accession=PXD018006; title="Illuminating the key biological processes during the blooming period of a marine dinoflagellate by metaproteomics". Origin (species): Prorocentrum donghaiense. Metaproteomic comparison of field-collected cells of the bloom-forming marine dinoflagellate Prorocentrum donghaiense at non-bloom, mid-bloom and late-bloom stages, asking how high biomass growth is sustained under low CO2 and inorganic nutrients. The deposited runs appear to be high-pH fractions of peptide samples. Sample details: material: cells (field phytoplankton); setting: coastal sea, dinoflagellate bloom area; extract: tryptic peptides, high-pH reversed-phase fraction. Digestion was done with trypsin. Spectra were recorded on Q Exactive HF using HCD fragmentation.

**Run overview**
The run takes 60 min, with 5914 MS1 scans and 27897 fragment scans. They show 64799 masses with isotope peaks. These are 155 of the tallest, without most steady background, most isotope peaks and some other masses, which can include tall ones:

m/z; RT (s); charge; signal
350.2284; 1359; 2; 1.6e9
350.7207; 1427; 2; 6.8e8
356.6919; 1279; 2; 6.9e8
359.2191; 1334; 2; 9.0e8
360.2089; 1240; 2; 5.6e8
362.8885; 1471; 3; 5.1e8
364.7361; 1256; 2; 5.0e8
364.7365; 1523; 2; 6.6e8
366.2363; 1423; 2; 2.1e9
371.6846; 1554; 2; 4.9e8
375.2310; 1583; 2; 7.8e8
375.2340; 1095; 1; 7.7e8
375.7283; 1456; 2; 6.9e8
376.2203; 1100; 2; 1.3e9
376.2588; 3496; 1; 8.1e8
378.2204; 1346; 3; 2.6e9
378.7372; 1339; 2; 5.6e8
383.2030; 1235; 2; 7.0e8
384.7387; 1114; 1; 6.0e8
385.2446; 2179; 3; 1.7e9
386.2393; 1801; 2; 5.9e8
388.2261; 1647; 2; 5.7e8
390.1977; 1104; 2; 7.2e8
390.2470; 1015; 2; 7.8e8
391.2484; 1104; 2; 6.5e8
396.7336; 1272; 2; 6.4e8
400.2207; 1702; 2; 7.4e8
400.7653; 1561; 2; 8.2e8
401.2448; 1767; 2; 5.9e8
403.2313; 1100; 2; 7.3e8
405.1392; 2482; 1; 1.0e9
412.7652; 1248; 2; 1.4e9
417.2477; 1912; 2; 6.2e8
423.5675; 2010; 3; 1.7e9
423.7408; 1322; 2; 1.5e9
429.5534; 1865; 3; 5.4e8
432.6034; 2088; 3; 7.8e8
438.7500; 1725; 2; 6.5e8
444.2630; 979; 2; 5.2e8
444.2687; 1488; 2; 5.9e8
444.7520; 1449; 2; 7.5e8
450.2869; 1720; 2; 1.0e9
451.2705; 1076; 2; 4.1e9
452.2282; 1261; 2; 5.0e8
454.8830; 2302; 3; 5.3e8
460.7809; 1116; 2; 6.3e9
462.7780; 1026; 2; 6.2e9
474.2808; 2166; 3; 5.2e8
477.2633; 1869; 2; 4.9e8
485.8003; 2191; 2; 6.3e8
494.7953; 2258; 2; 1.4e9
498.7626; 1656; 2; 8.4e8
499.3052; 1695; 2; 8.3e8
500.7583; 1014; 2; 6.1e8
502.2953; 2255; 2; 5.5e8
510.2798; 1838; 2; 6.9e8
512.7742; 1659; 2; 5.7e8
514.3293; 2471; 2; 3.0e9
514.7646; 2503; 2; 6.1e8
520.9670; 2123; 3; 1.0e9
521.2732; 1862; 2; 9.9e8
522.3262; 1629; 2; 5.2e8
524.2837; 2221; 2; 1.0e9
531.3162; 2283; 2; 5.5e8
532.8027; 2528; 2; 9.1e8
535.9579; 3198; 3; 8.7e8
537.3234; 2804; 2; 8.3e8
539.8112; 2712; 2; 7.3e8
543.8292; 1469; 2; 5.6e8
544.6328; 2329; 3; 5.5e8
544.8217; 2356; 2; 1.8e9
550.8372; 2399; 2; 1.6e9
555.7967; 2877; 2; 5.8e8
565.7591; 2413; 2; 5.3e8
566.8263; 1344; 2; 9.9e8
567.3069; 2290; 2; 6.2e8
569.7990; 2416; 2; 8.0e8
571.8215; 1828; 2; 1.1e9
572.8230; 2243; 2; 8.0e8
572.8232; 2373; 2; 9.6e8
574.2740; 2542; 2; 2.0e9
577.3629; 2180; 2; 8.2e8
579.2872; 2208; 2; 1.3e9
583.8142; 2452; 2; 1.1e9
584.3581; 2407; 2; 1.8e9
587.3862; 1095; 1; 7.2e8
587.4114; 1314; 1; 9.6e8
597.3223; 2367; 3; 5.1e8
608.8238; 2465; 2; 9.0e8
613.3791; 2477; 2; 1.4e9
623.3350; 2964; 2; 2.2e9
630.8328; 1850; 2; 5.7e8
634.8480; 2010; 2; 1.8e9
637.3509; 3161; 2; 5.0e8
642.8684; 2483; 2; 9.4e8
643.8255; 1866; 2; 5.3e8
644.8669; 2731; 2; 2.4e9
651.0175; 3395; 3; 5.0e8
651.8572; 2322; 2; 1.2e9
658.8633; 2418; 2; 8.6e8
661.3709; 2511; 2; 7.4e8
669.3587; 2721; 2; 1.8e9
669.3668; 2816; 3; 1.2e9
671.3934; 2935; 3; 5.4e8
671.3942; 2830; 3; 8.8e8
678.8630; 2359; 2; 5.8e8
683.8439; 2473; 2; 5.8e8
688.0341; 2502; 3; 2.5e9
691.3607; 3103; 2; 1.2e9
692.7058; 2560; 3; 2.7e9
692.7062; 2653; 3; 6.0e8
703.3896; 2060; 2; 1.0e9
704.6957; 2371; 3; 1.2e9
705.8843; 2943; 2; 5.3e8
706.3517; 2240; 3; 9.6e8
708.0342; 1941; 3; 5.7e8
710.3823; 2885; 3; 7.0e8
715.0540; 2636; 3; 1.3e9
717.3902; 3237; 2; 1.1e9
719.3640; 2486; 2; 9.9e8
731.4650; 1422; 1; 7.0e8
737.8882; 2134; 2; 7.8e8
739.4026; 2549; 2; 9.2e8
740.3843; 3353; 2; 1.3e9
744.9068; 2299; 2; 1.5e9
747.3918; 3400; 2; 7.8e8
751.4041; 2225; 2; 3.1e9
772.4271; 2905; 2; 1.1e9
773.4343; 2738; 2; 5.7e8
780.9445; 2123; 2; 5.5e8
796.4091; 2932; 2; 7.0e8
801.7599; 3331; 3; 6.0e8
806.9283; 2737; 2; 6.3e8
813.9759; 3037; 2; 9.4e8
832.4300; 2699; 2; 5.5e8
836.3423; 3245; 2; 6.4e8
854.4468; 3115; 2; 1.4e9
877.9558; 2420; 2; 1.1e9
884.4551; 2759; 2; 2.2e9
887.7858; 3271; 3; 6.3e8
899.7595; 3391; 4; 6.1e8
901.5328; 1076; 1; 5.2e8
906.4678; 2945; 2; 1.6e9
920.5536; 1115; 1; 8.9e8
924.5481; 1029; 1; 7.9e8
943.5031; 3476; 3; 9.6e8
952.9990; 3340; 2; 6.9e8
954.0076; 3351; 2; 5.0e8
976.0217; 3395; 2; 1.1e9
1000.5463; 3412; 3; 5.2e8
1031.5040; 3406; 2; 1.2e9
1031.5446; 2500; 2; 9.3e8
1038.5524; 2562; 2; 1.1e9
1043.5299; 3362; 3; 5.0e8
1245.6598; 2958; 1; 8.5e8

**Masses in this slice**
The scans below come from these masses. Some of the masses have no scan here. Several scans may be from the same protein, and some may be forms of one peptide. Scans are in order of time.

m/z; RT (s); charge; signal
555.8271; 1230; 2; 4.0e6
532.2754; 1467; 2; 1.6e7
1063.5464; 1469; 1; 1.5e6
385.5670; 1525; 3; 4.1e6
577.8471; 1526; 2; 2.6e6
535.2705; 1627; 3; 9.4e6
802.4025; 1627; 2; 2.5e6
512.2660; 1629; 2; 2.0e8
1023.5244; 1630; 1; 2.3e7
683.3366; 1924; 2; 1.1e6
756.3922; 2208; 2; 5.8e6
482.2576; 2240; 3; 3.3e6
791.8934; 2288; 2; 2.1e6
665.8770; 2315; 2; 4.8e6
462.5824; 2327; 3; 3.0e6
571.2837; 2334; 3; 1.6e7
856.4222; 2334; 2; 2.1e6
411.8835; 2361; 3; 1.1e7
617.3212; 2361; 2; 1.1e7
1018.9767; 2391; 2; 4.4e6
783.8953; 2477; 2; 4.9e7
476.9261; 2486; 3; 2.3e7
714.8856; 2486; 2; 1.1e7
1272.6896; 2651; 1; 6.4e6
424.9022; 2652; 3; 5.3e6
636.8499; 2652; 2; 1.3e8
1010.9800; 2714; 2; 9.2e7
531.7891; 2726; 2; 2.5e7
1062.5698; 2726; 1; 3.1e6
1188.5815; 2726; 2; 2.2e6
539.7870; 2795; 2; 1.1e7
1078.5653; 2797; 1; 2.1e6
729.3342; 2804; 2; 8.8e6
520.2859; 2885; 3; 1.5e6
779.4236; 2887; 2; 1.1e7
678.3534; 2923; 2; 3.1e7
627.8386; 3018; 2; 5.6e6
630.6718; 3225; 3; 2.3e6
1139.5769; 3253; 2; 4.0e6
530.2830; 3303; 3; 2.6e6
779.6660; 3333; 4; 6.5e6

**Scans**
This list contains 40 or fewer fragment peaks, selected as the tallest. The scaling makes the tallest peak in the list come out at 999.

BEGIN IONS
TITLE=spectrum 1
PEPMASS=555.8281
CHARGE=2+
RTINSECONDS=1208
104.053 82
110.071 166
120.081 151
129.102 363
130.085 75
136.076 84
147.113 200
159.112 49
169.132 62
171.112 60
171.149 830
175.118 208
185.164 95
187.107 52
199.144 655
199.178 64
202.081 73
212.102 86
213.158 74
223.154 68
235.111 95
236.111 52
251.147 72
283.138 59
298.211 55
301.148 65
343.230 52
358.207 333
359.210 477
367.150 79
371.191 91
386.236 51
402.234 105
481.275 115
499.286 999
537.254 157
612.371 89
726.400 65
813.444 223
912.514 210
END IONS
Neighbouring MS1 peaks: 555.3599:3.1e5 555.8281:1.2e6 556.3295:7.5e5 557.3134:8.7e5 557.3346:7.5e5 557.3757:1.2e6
Matches:
#1 VVVSNIPPSAK, near certain
Annotation: y1-H2O 129.102 | y1-NH3 130.085 | y1 147.113 | internal-VS-CO 159.112 | a2 171.149 | internal-VS 187.107 | b2 199.144 | internal-SN 202.081 | internal-VSN-H2O 283.138 | b3 298.211 | internal-VSN 301.148 | y4 402.234 | b5-H2O 481.275 | b5 499.286 | b6 612.371 | y8 813.444 | y9 912.514

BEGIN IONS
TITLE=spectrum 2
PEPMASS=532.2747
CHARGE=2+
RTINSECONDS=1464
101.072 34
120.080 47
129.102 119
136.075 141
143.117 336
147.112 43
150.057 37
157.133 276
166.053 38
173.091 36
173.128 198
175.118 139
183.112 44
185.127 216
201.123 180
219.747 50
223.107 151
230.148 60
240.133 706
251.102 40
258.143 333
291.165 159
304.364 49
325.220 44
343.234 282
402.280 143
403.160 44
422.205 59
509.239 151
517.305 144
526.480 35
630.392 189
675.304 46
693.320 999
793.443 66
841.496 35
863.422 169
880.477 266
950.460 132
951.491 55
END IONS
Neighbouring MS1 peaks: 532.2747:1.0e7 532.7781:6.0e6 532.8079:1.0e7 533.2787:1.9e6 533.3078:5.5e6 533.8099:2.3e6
Matches:
#1 LSGIPSSMGSK, near certain
Annotation: y1-H2O 129.102 | y1 147.112 | a2 173.128 | b2-H2O 183.112 | b2 201.123 | a3 230.148 | b3-H2O 240.133 | b3 258.143 | y3 291.165 | internal-PSSM 403.160 | y4 422.205 | y5 509.239 | y7-H2O 675.304 | y7 693.320 | y9 863.422 | y10 950.460

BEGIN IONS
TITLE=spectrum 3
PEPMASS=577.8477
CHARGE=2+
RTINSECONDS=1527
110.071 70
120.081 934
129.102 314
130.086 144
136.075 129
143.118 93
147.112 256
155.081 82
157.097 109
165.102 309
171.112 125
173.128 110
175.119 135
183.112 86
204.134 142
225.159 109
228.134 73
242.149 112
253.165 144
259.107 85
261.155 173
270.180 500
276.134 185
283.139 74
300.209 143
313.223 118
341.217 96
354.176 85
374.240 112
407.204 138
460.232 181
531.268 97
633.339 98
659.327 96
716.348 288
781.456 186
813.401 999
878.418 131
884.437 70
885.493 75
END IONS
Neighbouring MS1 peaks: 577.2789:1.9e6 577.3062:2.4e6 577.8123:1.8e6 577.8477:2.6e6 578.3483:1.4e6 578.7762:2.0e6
Matches:
#1 LRPTALELGGK, very likely
Annotation: y1-H2O 129.102 | y1-NH3 130.086 | y1 147.112 | y2 204.134 | b2-NH3 253.165 | y3 261.155 | y4 374.240 | b7 781.456

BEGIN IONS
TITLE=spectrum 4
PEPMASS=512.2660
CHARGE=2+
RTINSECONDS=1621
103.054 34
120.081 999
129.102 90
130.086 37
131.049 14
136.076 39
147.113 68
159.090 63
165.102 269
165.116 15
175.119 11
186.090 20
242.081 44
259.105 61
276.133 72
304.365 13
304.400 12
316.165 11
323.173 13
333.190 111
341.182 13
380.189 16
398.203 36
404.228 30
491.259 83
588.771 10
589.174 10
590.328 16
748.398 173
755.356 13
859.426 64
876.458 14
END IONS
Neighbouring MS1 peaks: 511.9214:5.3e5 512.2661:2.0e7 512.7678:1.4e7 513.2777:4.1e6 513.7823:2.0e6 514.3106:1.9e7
Matches:
#1 FQGTVSAWK, near certain
Annotation: Imm-F 120.081 | y1-H2O 129.102 | y1-NH3 130.086 | y1 147.113 | Imm-W 159.090 | b2-NH3 259.105 | b2 276.133 | y2-NH3 316.165 | y2 333.190 | y3 404.228 | y4 491.259 | y5 590.328 | y7 748.398 | y8 876.458

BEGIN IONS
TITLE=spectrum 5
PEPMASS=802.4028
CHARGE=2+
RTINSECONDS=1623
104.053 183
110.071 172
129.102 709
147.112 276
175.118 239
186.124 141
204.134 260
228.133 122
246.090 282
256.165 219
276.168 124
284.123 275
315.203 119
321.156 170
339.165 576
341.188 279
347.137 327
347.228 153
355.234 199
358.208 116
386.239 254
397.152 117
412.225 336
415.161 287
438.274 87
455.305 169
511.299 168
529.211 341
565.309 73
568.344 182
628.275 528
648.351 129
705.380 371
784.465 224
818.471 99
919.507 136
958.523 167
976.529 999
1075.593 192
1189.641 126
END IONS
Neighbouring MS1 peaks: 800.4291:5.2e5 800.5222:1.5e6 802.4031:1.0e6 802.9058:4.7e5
Matches:
#1 (pyro)-QATMNVGTIGHVAHGK, near certain
Annotation: Imm-M 104.053 | Imm-H 110.071 | y1-H2O 129.102 | y1 147.112 | y2-H2O 186.124 | y2 204.134 | internal-MN 246.090 | b3 284.123 | y3 341.188 | internal-TMN 347.137 | b4-H2O 397.152 | y4 412.225 | b4 415.161 | y5 511.299 | b5 529.211 | b6 628.275 | y6 648.351 | y7 705.380 | y8 818.471 | y9 919.507 | y10-H2O 958.523 | y10 976.529 | y11 1075.593 | y12 1189.641

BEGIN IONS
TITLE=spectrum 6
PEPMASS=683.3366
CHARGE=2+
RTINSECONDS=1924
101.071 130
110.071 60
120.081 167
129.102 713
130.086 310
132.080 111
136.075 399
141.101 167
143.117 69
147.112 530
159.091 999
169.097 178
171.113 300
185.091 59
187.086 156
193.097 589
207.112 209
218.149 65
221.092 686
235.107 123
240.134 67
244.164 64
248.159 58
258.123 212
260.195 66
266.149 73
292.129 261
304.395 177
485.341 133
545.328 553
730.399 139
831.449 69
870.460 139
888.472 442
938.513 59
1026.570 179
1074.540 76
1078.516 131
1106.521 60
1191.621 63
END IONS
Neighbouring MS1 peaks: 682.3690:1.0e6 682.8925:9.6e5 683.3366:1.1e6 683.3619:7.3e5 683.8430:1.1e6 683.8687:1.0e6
Matches:
#1 GYAWGTGQPSLTK, very likely
Annotation: Imm-Q 101.071 | y1-H2O 129.102 | y1-NH3 130.086 | Imm-Y 136.075 | y1 147.112 | Imm-W 159.091 | internal-PS 185.091 | a2 193.097 | internal-YA-CO 207.112 | b2 221.092 | internal-YA 235.107 | y2 248.159 | internal-AW 258.123 | b3 292.129 | y5 545.328 | y7 730.399 | y8 831.449 | y9-H2O 870.460 | y9 888.472 | y10 1074.540

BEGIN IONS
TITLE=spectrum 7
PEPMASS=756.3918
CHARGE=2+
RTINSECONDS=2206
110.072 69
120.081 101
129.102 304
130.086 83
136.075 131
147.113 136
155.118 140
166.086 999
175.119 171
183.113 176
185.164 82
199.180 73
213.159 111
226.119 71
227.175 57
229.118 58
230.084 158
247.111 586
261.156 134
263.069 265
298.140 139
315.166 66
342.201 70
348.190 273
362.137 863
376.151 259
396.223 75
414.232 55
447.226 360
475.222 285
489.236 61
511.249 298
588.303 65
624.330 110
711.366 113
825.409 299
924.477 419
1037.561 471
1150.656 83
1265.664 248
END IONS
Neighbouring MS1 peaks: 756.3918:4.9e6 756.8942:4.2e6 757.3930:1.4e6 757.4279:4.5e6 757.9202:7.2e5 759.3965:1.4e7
Matches:
#1 VM(ox)DIIVNSLYSNK, near certain
Annotation: y1-H2O 129.102 | y1-NH3 130.086 | Imm-Y 136.075 | y1 147.113 | b2-CH4SO 183.113 | internal-IV-CO 185.164 | internal-II-CO 199.180 | internal-IV 213.159 | internal-II 227.175 | internal-DI 229.118 | b2 247.111 | y2 261.156 | internal-M(ox)D 263.069 | b3-CH4SO 298.140 | internal-NSL 315.166 | internal-DII 342.201 | y3 348.190 | b3 362.137 | internal-M(ox)DI 376.151 | internal-IVNS 414.232 | a4 447.226 | b4 475.222 | internal-M(ox)DII 489.236 | y4 511.249 | b5 588.303 | y5 624.330 | y6 711.366 | y7 825.409 | y8 924.477 | y9 1037.561 | y11 1265.664

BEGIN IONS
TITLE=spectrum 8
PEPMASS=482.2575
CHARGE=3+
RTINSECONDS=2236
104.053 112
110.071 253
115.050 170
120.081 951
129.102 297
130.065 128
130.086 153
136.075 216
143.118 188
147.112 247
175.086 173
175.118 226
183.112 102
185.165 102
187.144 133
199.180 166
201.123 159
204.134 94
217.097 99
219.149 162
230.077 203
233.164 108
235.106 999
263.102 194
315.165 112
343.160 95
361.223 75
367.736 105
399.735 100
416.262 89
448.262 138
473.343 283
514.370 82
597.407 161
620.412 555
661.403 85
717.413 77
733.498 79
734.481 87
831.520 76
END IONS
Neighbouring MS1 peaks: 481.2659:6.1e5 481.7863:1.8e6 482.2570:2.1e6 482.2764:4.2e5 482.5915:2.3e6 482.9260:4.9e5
Matches:
#1 DFLSSPHM(ox)IIIR, near certain
Annotation: Imm-M 104.053 | Imm-H 110.071 | Imm-F 120.081 | y1 175.118 | internal-LS-H2O 183.112 | internal-LS 201.123 | a2 235.106 | b2 263.102 | y6-CH4SO^2 367.736 | y6^2 399.735 | y7-CH4SO^2 416.262 | y7^2 448.262 | y4 514.370 | y5-CH4SO 597.407 | y5 661.403 | y7-CH4SO 831.520

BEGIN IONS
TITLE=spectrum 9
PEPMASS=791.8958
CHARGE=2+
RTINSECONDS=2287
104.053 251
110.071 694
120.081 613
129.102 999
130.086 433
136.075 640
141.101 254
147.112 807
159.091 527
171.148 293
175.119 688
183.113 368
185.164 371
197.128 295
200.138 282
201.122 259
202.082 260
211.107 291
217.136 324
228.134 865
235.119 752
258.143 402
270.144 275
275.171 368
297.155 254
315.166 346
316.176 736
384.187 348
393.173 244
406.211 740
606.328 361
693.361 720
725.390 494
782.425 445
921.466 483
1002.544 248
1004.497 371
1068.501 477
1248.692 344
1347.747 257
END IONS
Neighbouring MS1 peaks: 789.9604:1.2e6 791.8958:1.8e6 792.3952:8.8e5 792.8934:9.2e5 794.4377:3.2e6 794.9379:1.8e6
Matches: none found

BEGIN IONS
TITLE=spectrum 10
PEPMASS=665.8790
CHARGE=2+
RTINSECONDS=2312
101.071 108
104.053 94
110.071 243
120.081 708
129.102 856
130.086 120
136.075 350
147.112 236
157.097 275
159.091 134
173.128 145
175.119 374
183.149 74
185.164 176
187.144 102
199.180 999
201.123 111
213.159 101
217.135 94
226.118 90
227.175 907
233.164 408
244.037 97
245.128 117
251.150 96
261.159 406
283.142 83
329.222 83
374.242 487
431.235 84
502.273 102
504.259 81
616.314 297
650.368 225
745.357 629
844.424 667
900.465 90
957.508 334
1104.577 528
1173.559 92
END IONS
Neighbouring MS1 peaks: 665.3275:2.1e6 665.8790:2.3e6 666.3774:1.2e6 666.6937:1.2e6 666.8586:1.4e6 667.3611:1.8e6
Matches:
#1 IIFLVENAQQR, near certain
Annotation: Imm-Q 101.071 | Imm-F 120.081 | y1 175.119 | internal-LV-CO 185.164 | a2 199.180 | internal-LV 213.159 | b2 227.175 | internal-IF-CO 233.164 | internal-IF 261.159 | b3 374.242 | y3 431.235 | y4 502.273 | y5 616.314 | y6 745.357 | y7 844.424 | y8 957.508 | y9 1104.577

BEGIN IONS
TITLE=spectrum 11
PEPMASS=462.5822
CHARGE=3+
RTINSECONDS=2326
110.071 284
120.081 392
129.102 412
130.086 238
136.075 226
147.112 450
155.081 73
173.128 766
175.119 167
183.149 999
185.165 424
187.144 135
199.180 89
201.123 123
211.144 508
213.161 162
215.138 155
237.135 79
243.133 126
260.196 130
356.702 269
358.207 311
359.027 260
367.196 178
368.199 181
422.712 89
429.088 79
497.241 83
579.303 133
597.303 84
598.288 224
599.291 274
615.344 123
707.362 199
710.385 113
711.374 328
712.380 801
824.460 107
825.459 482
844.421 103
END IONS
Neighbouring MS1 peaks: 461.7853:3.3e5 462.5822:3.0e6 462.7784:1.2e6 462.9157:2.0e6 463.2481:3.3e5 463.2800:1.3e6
Matches:
#1 SILEVHQAFWR, very likely
Annotation: Imm-H 110.071 | Imm-F 120.081 | a2 173.128 | y1 175.119 | b2 201.123 | y6^2 422.712 | y4 579.303 | b10-H2O^2 597.303 | y5 707.362 | y6 844.421

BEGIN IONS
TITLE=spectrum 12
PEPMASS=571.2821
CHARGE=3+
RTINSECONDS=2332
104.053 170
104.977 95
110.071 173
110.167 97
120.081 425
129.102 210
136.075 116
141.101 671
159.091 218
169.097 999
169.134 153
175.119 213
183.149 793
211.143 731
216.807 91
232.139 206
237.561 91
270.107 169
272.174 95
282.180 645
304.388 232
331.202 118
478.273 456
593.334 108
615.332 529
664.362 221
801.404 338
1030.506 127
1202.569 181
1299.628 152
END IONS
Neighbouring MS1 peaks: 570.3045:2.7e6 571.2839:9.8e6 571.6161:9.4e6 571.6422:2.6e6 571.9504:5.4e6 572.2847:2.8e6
Matches:
#1 APLMPGDTQWHFVGR, near certain
Annotation: Imm-M 104.053 | Imm-H 110.071 | Imm-F 120.081 | a2 141.101 | Imm-W 159.091 | b2 169.097 | y1 175.119 | internal-PL-CO 183.149 | internal-PL 211.143 | y2 232.139 | internal-PGD 270.107 | b3 282.180 | y3 331.202 | y4 478.273 | y5 615.332 | y6 801.404 | y8 1030.506 | y10 1202.569 | y11 1299.628

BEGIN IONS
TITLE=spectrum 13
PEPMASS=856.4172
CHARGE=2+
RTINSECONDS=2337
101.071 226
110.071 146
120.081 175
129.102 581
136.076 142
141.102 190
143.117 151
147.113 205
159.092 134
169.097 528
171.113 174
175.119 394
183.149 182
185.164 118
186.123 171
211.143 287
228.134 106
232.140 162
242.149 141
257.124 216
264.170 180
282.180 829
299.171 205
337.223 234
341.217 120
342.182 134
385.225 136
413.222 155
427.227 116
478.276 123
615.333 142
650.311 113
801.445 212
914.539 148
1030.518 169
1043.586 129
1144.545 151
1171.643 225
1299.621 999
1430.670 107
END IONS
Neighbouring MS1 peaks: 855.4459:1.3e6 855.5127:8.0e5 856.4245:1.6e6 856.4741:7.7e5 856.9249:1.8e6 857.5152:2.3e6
The same neutral mass as scan 12, in a different charge state and at about the same time. Recurring here: that scan's b2, b3, y1, y2, y4, y5, y8 and y11.
Matches:
#1 APLMPGDTQWHFVGR, near certain
Annotation: Imm-Q 101.071 | Imm-H 110.071 | Imm-F 120.081 | a2 141.102 | Imm-W 159.092 | b2 169.097 | y1 175.119 | internal-PL-CO 183.149 | internal-PL 211.143 | y2 232.140 | b3-H2O 264.170 | b3 282.180 | internal-PLM 342.182 | a4 385.225 | b4 413.222 | y4 478.276 | y5 615.333 | y11^2 650.311 | y8 1030.518 | y11 1299.621 | y12 1430.670

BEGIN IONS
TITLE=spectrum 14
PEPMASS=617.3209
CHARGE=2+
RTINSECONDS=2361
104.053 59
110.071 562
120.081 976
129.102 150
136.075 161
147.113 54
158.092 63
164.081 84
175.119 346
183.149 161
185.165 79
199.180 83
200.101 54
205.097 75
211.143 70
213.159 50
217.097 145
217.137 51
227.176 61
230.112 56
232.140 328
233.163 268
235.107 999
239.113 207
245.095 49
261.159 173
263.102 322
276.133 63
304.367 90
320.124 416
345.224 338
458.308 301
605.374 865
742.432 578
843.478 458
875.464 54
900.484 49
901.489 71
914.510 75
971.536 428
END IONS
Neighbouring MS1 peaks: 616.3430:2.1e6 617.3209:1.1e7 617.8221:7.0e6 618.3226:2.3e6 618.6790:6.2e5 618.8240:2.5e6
Matches:
#1 N(deam)FGATHFIIGR, very likely
Annotation: Imm-H 110.071 | Imm-F 120.081 | y1-NH3 158.092 | y1 175.119 | internal-II-CO 199.180 | internal-FG 205.097 | internal-II 227.176 | internal-GAT 230.112 | y2 232.140 | internal-FI-CO 233.163 | a2 235.107 | internal-TH 239.113 | b2-H2O 245.095 | internal-FI 261.159 | b2 263.102 | internal-FGA 276.133 | b3 320.124 | y3 345.224 | y4 458.308 | y5 605.374 | y6 742.432 | y7 843.478 | y8 914.510 | y9 971.536

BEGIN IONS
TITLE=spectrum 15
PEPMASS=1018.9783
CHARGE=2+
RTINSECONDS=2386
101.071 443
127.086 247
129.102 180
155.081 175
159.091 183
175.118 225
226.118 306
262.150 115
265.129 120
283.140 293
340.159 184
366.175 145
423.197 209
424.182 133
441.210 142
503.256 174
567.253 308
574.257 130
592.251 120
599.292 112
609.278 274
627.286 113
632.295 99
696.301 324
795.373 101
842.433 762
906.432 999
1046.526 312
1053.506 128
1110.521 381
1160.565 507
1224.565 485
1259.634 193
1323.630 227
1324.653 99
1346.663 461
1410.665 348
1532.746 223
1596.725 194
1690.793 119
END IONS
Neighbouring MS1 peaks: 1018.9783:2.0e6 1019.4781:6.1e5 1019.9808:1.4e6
Matches:
#1 GPQGTWSVNGFPIESM(ox)ASR, likely
Annotation: Imm-Q 101.071 | a2 127.086 | b2 155.081 | Imm-W 159.091 | y1 175.118 | internal-PQ 226.118 | y2 262.150 | b3-H2O 265.129 | b3 283.140 | b4 340.159 | b5-H2O 423.197 | b5-NH3 424.182 | b5 441.210 | y5-CH4SO 503.256 | y5 567.253 | a6 599.292 | b6-H2O 609.278 | b6 627.286 | y6-CH4SO 632.295 | y6 696.301 | b8-H2O 795.373 | y8-CH4SO 842.433 | y8 906.432 | y10-CH4SO 1046.526 | y9 1053.506 | y10 1110.521 | y11-CH4SO 1160.565 | y11 1224.565 | y12-CH4SO 1259.634 | y12 1323.630 | y13-CH4SO 1346.663 | y13 1410.665 | y14-CH4SO 1532.746

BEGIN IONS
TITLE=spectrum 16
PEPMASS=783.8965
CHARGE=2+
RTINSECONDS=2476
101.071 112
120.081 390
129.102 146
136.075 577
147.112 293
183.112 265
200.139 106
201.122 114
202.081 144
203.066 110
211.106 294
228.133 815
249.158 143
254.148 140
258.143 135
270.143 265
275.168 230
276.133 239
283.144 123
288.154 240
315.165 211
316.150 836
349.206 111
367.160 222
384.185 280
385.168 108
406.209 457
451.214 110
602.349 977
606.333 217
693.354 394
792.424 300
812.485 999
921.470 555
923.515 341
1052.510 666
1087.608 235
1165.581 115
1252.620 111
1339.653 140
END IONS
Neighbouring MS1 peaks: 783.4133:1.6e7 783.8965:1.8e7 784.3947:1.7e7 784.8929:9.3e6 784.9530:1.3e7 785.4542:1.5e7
Matches: no reliable match

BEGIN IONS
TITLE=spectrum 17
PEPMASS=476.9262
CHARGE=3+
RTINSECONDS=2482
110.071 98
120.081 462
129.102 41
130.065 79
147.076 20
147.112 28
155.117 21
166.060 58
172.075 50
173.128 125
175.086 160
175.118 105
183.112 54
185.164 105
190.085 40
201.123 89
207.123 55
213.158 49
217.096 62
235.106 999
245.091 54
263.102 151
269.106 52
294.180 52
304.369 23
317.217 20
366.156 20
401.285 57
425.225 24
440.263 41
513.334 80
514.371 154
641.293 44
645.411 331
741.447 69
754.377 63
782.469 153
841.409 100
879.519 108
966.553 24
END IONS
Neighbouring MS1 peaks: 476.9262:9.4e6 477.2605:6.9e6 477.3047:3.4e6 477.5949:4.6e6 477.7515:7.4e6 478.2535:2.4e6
Against scan 8, this peptide measures about 15.99 Da lighter. Recurring here: that scan's b2, y1 and y4. Shifted by that mass, divided by the ion's charge: that scan's y5 to 645.411, y7^2 to 440.263.
Matches:
#1 DFLSSPHMIIIR, near certain
Annotation: Imm-H 110.071 | Imm-F 120.081 | internal-LS-CO 173.128 | y1 175.118 | internal-LS-H2O 183.112 | internal-LS 201.123 | a2 235.106 | b2-H2O 245.091 | b2 263.102 | internal-HM 269.106 | internal-PHM 366.156 | y3 401.285 | y7^2 440.263 | y4 514.371 | y5 645.411 | y6 782.469 | y7 879.519 | y8 966.553

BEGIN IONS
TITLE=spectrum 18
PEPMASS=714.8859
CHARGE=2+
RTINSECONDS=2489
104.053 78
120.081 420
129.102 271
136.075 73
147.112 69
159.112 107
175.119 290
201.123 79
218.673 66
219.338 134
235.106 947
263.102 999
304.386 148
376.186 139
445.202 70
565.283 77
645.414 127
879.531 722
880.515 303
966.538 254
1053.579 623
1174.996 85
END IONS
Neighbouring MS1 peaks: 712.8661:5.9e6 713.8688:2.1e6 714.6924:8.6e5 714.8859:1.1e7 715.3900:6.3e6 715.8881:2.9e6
Same neutral mass as scan 17, in a different charge state and at about the same time. Shared peaks include scan 17's b2, y1, y5, y7 and y8.
Matches:
#1 DFLSSPHMIIIR, near certain
Annotation: Imm-M 104.053 | Imm-F 120.081 | y1 175.119 | internal-LS 201.123 | a2 235.106 | b2 263.102 | b3 376.186 | b4-H2O 445.202 | y5 645.414 | y7 879.531 | y8 966.538 | y9 1053.579

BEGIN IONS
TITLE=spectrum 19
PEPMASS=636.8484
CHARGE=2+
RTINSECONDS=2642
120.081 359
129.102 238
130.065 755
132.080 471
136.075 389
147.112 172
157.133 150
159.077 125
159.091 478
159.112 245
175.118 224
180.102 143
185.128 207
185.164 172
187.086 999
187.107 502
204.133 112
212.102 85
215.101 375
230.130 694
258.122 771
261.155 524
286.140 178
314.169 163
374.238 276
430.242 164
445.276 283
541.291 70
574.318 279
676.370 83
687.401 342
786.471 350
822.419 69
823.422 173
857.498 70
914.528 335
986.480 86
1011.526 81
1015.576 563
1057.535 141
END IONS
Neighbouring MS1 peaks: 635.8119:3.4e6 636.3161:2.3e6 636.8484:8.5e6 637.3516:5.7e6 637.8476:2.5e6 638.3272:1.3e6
Matches:
#1 AWTGAVLEAIGGK, near certain
Annotation: y1-H2O 129.102 | y1 147.112 | internal-AI-CO 157.133 | internal-TG 159.077 | Imm-W 159.091 | internal-AI 185.128 | y2-NH3 187.107 | y2 204.133 | a2 230.130 | b2 258.122 | y3 261.155 | internal-LEA 314.169 | y4 374.238 | y5 445.276 | y6 574.318 | y7 687.401 | y8 786.471 | y10 914.528 | y11 1015.576

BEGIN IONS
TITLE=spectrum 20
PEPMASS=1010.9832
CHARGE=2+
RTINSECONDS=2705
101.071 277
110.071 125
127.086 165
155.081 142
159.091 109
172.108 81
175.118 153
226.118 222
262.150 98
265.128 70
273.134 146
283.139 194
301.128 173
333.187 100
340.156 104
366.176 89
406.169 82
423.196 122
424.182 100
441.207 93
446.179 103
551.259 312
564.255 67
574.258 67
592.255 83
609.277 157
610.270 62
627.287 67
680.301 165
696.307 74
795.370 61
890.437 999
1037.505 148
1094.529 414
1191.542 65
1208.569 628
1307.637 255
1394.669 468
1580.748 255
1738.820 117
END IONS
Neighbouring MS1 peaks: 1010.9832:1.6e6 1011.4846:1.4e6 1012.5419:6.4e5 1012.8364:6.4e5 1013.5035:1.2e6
Matches:
#1 GPQGTWSVNGFPIESMASR, likely
Annotation: Imm-Q 101.071 | a2 127.086 | b2 155.081 | Imm-W 159.091 | y1 175.118 | internal-PQ 226.118 | y2 262.150 | b3-H2O 265.128 | b3 283.139 | y3 333.187 | b4 340.156 | b5-H2O 423.196 | b5-NH3 424.182 | b5 441.207 | y5 551.259 | b6-H2O 609.277 | b6 627.287 | y6 680.301 | b7-H2O 696.307 | b8-H2O 795.370 | y8 890.437 | y9 1037.505 | y10 1094.529 | y11-NH3 1191.542 | y11 1208.569 | y12 1307.637 | y13 1394.669 | y14 1580.748 | y16 1738.820

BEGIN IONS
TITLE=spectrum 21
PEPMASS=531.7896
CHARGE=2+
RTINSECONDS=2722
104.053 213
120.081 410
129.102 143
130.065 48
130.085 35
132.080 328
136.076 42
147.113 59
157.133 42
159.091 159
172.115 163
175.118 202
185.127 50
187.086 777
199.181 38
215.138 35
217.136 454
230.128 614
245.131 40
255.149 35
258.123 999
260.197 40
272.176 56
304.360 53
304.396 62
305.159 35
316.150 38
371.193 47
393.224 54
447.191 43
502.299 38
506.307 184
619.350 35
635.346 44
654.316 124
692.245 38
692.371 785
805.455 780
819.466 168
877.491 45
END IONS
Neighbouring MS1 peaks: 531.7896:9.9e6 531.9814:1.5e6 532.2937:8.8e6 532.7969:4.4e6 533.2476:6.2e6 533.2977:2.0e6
Matches:
#1 AWIGELAFR, near certain
Annotation: Imm-F 120.081 | internal-LA-CO 157.133 | Imm-W 159.091 | y1 175.118 | internal-LA 185.127 | a2 230.128 | b2 258.123 | y2-NH3 305.159 | internal-GELA 371.193 | y3 393.224 | y4 506.307 | y5 635.346 | y6 692.371 | y7 805.455

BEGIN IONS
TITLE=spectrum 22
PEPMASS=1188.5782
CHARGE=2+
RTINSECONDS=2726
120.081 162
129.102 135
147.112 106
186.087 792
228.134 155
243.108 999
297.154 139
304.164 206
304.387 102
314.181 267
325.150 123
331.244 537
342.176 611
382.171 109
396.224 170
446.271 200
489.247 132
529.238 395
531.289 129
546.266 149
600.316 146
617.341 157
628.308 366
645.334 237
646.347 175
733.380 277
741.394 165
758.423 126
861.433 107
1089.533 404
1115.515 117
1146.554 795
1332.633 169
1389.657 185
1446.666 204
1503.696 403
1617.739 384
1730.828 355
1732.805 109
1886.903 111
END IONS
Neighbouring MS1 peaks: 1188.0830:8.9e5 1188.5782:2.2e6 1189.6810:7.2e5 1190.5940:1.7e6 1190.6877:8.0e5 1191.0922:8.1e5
Matches:
#1 NAGVFGVLNGGSWGPM(ox)QNAEARK, long shot
#2 NAGVFGVLNGGSW(ox)GPMQNAEARK, long shot
Positional isomers that this scan does not fully resolve.
Annotation for the leading candidate: Imm-F 120.081 | y1-H2O 129.102 | y1 147.112 | b2 186.087 | internal-LN 228.134 | b3 243.108 | internal-GVF 304.164 | a4 314.181 | b4-NH3 325.150 | b4 342.176 | b5 489.247 | b6-NH3 529.238 | b6 546.266 | a7 617.341 | b7-NH3 628.308 | b7 645.334 | b8-NH3 741.394 | b8 758.423 | b22^2 1115.515

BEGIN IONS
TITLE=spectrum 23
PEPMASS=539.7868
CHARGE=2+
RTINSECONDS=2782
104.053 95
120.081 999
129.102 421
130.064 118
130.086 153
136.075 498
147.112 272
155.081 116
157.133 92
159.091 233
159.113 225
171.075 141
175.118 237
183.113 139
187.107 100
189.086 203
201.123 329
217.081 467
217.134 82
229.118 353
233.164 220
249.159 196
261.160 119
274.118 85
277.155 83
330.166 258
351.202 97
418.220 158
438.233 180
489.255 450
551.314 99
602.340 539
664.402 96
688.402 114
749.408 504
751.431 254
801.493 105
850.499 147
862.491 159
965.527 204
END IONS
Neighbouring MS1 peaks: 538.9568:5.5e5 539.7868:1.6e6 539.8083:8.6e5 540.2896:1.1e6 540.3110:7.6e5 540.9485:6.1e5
Matches:
#1 TDLFIAWGR, very likely
Annotation: Imm-F 120.081 | Imm-W 159.091 | y1 175.118 | a2 189.086 | internal-DL-CO 201.123 | b2 217.081 | internal-DL 229.118 | internal-LF-CO 233.164 | internal-LF 261.160 | b3 330.166 | y3 418.220 | y4 489.255 | y5 602.340 | y6 749.408 | y7 862.491

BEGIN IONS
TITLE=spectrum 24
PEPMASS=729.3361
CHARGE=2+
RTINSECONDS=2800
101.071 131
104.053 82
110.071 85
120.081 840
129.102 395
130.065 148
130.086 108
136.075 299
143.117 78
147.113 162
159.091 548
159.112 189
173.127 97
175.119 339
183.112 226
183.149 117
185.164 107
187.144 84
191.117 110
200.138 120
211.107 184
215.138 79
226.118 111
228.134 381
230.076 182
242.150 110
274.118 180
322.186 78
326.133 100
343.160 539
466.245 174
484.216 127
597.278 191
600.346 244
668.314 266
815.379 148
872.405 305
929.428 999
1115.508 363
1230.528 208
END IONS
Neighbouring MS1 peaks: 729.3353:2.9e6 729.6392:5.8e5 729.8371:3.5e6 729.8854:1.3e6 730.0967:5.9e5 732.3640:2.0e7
Matches:
#1 LNDWGGFAMGSFR, near certain
Annotation: Imm-M 104.053 | Imm-F 120.081 | Imm-W 159.091 | y1 175.119 | a2 200.138 | b2-NH3 211.107 | b2 228.134 | internal-ND 230.076 | y2 322.186 | b3-NH3 326.133 | b3 343.160 | y4 466.245 | y5 597.278 | y6 668.314 | y7 815.379 | y8 872.405 | y9 929.428 | y10 1115.508 | y11 1230.528

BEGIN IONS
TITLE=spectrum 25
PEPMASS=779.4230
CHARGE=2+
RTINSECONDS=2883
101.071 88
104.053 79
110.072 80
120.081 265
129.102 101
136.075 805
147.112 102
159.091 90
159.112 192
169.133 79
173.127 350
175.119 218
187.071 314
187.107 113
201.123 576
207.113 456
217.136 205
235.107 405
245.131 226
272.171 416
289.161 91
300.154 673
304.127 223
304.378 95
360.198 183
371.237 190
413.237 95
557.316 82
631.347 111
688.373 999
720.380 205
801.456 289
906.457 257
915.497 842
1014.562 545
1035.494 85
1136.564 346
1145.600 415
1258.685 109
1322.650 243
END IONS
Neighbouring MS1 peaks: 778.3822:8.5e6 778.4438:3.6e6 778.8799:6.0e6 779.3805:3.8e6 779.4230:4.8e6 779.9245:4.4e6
Matches:
#1 GEILMVNIGSLAAGGR, near certain
Annotation: Imm-M 104.053 | internal-SL-CO 173.127 | y1 175.119 | b2 187.071 | internal-SL 201.123 | internal-LM-CO 217.136 | internal-LM 245.131 | y3 289.161 | b3 300.154 | y4 360.198 | b4 413.237 | y7 631.347 | y8 688.373 | y9 801.456 | y10 915.497 | y11 1014.562 | y12 1145.600 | y13 1258.685

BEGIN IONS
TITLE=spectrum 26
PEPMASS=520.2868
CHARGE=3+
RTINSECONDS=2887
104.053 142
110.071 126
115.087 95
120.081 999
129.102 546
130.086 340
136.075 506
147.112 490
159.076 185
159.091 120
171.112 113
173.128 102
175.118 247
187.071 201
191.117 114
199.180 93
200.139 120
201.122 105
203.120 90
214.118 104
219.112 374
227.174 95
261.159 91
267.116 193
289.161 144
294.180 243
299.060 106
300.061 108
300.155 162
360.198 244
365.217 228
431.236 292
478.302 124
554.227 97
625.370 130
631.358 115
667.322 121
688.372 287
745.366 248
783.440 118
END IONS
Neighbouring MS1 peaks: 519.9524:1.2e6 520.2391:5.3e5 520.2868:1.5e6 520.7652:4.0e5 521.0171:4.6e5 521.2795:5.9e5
Matches:
#1 GEILMVNIGSLAAGGR as its M+1 isotope, near certain
Annotation: Imm-M 104.053 | a2 159.076 | y1 175.118 | b2 187.071 | y3 289.161 | b3 300.155 | y4 360.198 | y5 431.236 | y8 688.372 | y9-H2O 783.440

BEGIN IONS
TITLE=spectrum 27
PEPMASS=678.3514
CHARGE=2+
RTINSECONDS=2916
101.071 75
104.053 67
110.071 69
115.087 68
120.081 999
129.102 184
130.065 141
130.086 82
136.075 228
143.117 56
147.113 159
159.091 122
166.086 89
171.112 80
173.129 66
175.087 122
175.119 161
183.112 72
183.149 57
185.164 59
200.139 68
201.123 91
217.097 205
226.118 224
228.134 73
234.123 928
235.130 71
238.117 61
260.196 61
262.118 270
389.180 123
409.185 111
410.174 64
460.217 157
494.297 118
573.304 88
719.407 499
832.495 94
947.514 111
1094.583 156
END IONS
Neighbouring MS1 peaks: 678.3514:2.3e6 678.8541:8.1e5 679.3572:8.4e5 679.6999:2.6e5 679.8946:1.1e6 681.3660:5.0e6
Matches:
#1 NFFDIPQYALK, near certain
Annotation: Imm-Q 101.071 | Imm-F 120.081 | y1-H2O 129.102 | y1-NH3 130.086 | Imm-Y 136.075 | y1 147.113 | internal-PQ 226.118 | a2 234.123 | y2 260.196 | b2 262.118 | internal-PQY 389.180 | b3 409.185 | internal-PQYA 460.217 | y4 494.297 | internal-PQYAL 573.304 | y6 719.407 | y7 832.495 | y8 947.514 | y9 1094.583

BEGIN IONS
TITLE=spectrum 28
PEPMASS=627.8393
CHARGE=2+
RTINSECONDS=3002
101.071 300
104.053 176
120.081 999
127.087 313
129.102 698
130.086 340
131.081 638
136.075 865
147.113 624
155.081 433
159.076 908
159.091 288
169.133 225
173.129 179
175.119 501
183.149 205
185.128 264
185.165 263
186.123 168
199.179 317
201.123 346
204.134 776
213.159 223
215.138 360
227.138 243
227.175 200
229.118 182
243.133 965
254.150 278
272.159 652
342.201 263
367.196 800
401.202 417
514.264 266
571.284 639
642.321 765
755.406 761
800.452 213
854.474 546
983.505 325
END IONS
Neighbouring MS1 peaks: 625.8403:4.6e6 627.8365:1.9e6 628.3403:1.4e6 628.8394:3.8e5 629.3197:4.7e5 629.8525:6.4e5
Matches:
#1 SALEVLAGFYGK, near certain
Annotation: Imm-F 120.081 | y1-H2O 129.102 | y1-NH3 130.086 | a2 131.081 | Imm-Y 136.075 | y1 147.113 | b2 159.076 | internal-AL 185.128 | internal-VL-CO 185.165 | y2-H2O 186.123 | internal-EV-CO 201.123 | y2 204.134 | internal-VL 213.159 | internal-LE-CO 215.138 | internal-EV 229.118 | internal-LE 243.133 | b3-H2O 254.150 | b3 272.159 | internal-LEV 342.201 | y3 367.196 | b4 401.202 | y4 514.264 | y5 571.284 | y6 642.321 | y7 755.406 | y8 854.474

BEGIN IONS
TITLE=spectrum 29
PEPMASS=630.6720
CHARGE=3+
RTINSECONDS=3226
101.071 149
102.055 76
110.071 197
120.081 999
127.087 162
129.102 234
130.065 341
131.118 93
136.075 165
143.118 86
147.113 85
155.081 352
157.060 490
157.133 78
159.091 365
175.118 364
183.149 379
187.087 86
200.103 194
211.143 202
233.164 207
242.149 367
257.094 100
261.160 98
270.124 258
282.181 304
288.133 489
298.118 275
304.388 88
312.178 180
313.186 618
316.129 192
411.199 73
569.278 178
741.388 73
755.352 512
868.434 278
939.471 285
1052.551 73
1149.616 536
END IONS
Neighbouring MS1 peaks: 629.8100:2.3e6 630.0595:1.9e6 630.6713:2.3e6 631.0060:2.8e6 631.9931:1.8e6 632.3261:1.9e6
Matches:
#1 EWLQALPLAIWQEHR, near certain
Annotation: Imm-Q 101.071 | a1 102.055 | Imm-H 110.071 | Imm-W 159.091 | y1 175.118 | internal-LP-CO 183.149 | internal-QA 200.103 | internal-LP 211.143 | internal-LQ 242.149 | internal-ALP 282.181 | a2 288.133 | b2-H2O 298.118 | y2 312.178 | internal-LQA 313.186 | b2 316.129 | b3-H2O 411.199 | y4 569.278 | b6 741.388 | y5 755.352 | y6 868.434 | y7 939.471 | y8 1052.551 | y9 1149.616

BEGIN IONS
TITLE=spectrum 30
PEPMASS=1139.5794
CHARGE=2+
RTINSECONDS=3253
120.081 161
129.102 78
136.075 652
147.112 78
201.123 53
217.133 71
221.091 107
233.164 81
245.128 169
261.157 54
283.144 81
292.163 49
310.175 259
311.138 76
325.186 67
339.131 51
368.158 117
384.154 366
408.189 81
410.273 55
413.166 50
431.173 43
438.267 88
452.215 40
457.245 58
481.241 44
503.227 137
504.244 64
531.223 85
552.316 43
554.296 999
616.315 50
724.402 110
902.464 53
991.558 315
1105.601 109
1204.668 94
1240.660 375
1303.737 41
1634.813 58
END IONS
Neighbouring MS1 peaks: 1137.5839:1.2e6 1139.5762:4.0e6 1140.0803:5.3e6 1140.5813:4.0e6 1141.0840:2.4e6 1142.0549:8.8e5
Matches:
#1 YGYFIDDTVVNPGLGIPFYK, near certain
Annotation: Imm-F 120.081 | y1-H2O 129.102 | Imm-Y 136.075 | y1 147.112 | internal-TV 201.123 | internal-PF-CO 217.133 | b2 221.091 | internal-FI-CO 233.164 | internal-PF 245.128 | internal-FI 261.157 | internal-YF-CO 283.144 | y2-H2O 292.163 | y2 310.175 | internal-YF 311.138 | internal-PGLG 325.186 | internal-GYF 368.158 | b3 384.154 | internal-PFY 408.189 | internal-DDTV 431.173 | internal-PGLGI 438.267 | y3 457.245 | internal-GYFI 481.241 | a4 503.227 | b4 531.223 | y4 554.296 | y6 724.402 | y9 991.558 | y10 1105.601 | y11 1204.668 | y12 1303.737

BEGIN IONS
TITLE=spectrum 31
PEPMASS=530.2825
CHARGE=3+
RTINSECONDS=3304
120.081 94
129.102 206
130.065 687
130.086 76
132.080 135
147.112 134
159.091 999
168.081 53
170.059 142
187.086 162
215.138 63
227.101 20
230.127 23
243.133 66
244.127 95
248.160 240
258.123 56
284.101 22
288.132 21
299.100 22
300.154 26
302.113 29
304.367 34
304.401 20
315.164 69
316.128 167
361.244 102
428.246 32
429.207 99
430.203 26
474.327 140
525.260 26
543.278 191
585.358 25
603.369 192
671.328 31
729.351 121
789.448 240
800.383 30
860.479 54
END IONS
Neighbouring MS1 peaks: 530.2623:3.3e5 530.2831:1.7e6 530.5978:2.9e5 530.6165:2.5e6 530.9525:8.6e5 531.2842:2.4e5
Matches:
#1 KDAIDWAWELLTK, near certain
Annotation: y1-H2O 129.102 | y1-NH3 130.086 | y1 147.112 | Imm-W 159.091 | internal-LT 215.138 | b2-NH3 227.101 | internal-WA-CO 230.127 | internal-EL 243.133 | b2 244.127 | y2 248.160 | internal-WA 258.123 | internal-WE-CO 288.132 | internal-DAI 300.154 | internal-DW 302.113 | b3 315.164 | internal-WE 316.128 | y3 361.244 | b4 428.246 | y4 474.327 | b5-H2O 525.260 | b5 543.278 | y5-H2O 585.358 | y5 603.369 | b6 729.351 | y6 789.448 | b7 800.383 | y7 860.479

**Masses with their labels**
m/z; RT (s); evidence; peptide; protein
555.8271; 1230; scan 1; VVVSNIPPSAK; RRM domain-containing protein (A0ABN9TH48)
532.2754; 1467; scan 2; LSGIPSSMGSK; RRM domain-containing protein (A0ABN9TH48)
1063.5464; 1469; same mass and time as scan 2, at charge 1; LSGIPSSMGSK; RRM domain-containing protein (A0ABN9TH48)
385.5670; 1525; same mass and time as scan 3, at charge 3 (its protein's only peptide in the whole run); LRPTALELGGK; aldehyde dehydrogenase (NAD(+)) (A0ABN9TR81) (rests on one peptide)
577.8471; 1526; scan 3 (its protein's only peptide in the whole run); LRPTALELGGK; aldehyde dehydrogenase (NAD(+)) (A0ABN9TR81) (rests on one peptide)
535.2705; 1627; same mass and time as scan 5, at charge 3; (pyro)-QATMNVGTIGHVAHGK; protein-synthesizing GTPase (A0ABN9PW39)
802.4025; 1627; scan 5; (pyro)-QATMNVGTIGHVAHGK; protein-synthesizing GTPase (A0ABN9PW39)
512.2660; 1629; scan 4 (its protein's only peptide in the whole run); FQGTVSAWK; RRM domain-containing protein (A0ABN9SEB3) (rests on one peptide)
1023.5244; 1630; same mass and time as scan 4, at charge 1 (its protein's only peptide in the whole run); FQGTVSAWK; RRM domain-containing protein (A0ABN9SEB3) (rests on one peptide)
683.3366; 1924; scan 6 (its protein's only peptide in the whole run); GYAWGTGQPSLTK; Serine aminopeptidase S33 domain-containing protein (A0ABN9RLH9) (rests on one peptide)
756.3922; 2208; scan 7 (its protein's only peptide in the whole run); VM(ox)DIIVNSLYSNK; Uncharacterized protein (A0ABN9TDZ9) (rests on one peptide)
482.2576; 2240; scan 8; DFLSSPHM(ox)IIIR; a variant or close relative of protein-synthesizing GTPase (A0ABN9PW39)
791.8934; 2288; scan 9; not assigned; -
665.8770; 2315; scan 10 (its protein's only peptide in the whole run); IIFLVENAQQR; PDZ domain-containing protein (A0ABN9Y1E6) (rests on one peptide)
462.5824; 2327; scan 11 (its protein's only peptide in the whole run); SILEVHQAFWR; RZ-type domain-containing protein (A0ABN9Q6G1) (rests on one peptide)
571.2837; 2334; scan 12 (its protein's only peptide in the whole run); APLMPGDTQWHFVGR; Alanine racemase N-terminal domain-containing protein (A0ABN9RQ58) (rests on one peptide)
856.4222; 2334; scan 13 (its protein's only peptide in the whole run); APLMPGDTQWHFVGR; Alanine racemase N-terminal domain-containing protein (A0ABN9RQ58) (rests on one peptide)
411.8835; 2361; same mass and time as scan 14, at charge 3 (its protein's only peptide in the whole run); N(deam)FGATHFIIGR; sulfate adenylyltransferase (A0ABN9RZH2) (rests on one peptide)
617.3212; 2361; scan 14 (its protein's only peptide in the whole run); N(deam)FGATHFIIGR; sulfate adenylyltransferase (A0ABN9RZH2) (rests on one peptide)
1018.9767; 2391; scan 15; GPQGTWSVNGFPIESM(ox)ASR (uncertain); -
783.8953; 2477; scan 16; not assigned; -
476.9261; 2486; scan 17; DFLSSPHMIIIR; a variant or close relative of protein-synthesizing GTPase (A0ABN9PW39)
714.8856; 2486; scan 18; DFLSSPHMIIIR; a variant or close relative of protein-synthesizing GTPase (A0ABN9PW39)
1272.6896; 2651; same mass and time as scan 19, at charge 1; AWTGAVLEAIGGK; Alanine--tRNA ligase (A0ABN9S382)
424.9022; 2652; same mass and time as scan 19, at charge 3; AWTGAVLEAIGGK; Alanine--tRNA ligase (A0ABN9S382)
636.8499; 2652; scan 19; AWTGAVLEAIGGK; Alanine--tRNA ligase (A0ABN9S382)
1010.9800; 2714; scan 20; GPQGTWSVNGFPIESMASR (uncertain); -
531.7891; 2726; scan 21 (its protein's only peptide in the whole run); AWIGELAFR; Uncharacterized protein (A0ABN9RGA4) (rests on one peptide)
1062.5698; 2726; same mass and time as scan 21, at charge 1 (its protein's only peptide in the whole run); AWIGELAFR; Uncharacterized protein (A0ABN9RGA4) (rests on one peptide)
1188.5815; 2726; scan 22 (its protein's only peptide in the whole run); NAGVFGVLNGGSWGPM(ox)QNAEARK (only a guess); Uncharacterized protein (A0ABN9ULF9), if the peptide is right (rests on one peptide)
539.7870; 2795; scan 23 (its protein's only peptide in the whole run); TDLFIAWGR; Uncharacterized protein (A0ABN9RLA2) (rests on one peptide)
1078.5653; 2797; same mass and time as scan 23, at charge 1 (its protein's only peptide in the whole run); TDLFIAWGR; Uncharacterized protein (A0ABN9RLA2) (rests on one peptide)
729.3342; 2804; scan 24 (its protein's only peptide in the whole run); LNDWGGFAMGSFR; Aminomethyltransferase (A0ABN9YBC8) (rests on one peptide)
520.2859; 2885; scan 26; GEILMVNIGSLAAGGR as its M+1 isotope; protein-synthesizing GTPase (A0ABN9PW39)
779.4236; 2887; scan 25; GEILMVNIGSLAAGGR; protein-synthesizing GTPase (A0ABN9PW39)
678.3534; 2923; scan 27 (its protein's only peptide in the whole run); NFFDIPQYALK; CSD domain-containing protein (A0ABN9TGP1) (rests on one peptide)
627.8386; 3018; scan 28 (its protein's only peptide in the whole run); SALEVLAGFYGK; Uncharacterized protein (A0ABN9X8A5) (rests on one peptide)
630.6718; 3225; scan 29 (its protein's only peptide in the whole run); EWLQALPLAIWQEHR; Uncharacterized protein (A0ABN9VUL0) (rests on one peptide)
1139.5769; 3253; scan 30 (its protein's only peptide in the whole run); YGYFIDDTVVNPGLGIPFYK; Ureidoglycolate hydrolase (A0ABN9XNU8) (rests on one peptide)
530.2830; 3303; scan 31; KDAIDWAWELLTK; Alanine--tRNA ligase (A0ABN9S382)
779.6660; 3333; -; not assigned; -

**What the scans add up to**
- Scans 1 and 2: 2 peptides of RRM domain-containing protein (PCOR1329_LOCUS39080, A0ABN9TH48, Prorocentrum cordatum). These scans cover residues 77-87 and 211-221 of its 509 residues.
- Scans 5, 8, 17, 18, 25 and 26: 3 peptides of protein-synthesizing GTPase (PCOR1329_LOCUS4653, A0ABN9PW39, Prorocentrum cordatum) or of its close relatives.
- Scans 19 and 31: 2 peptides of Alanine--tRNA ligase (PCOR1329_LOCUS26152, A0ABN9S382, Prorocentrum cordatum). These scans cover residues 154-166 and 950-962 of its 1208 residues.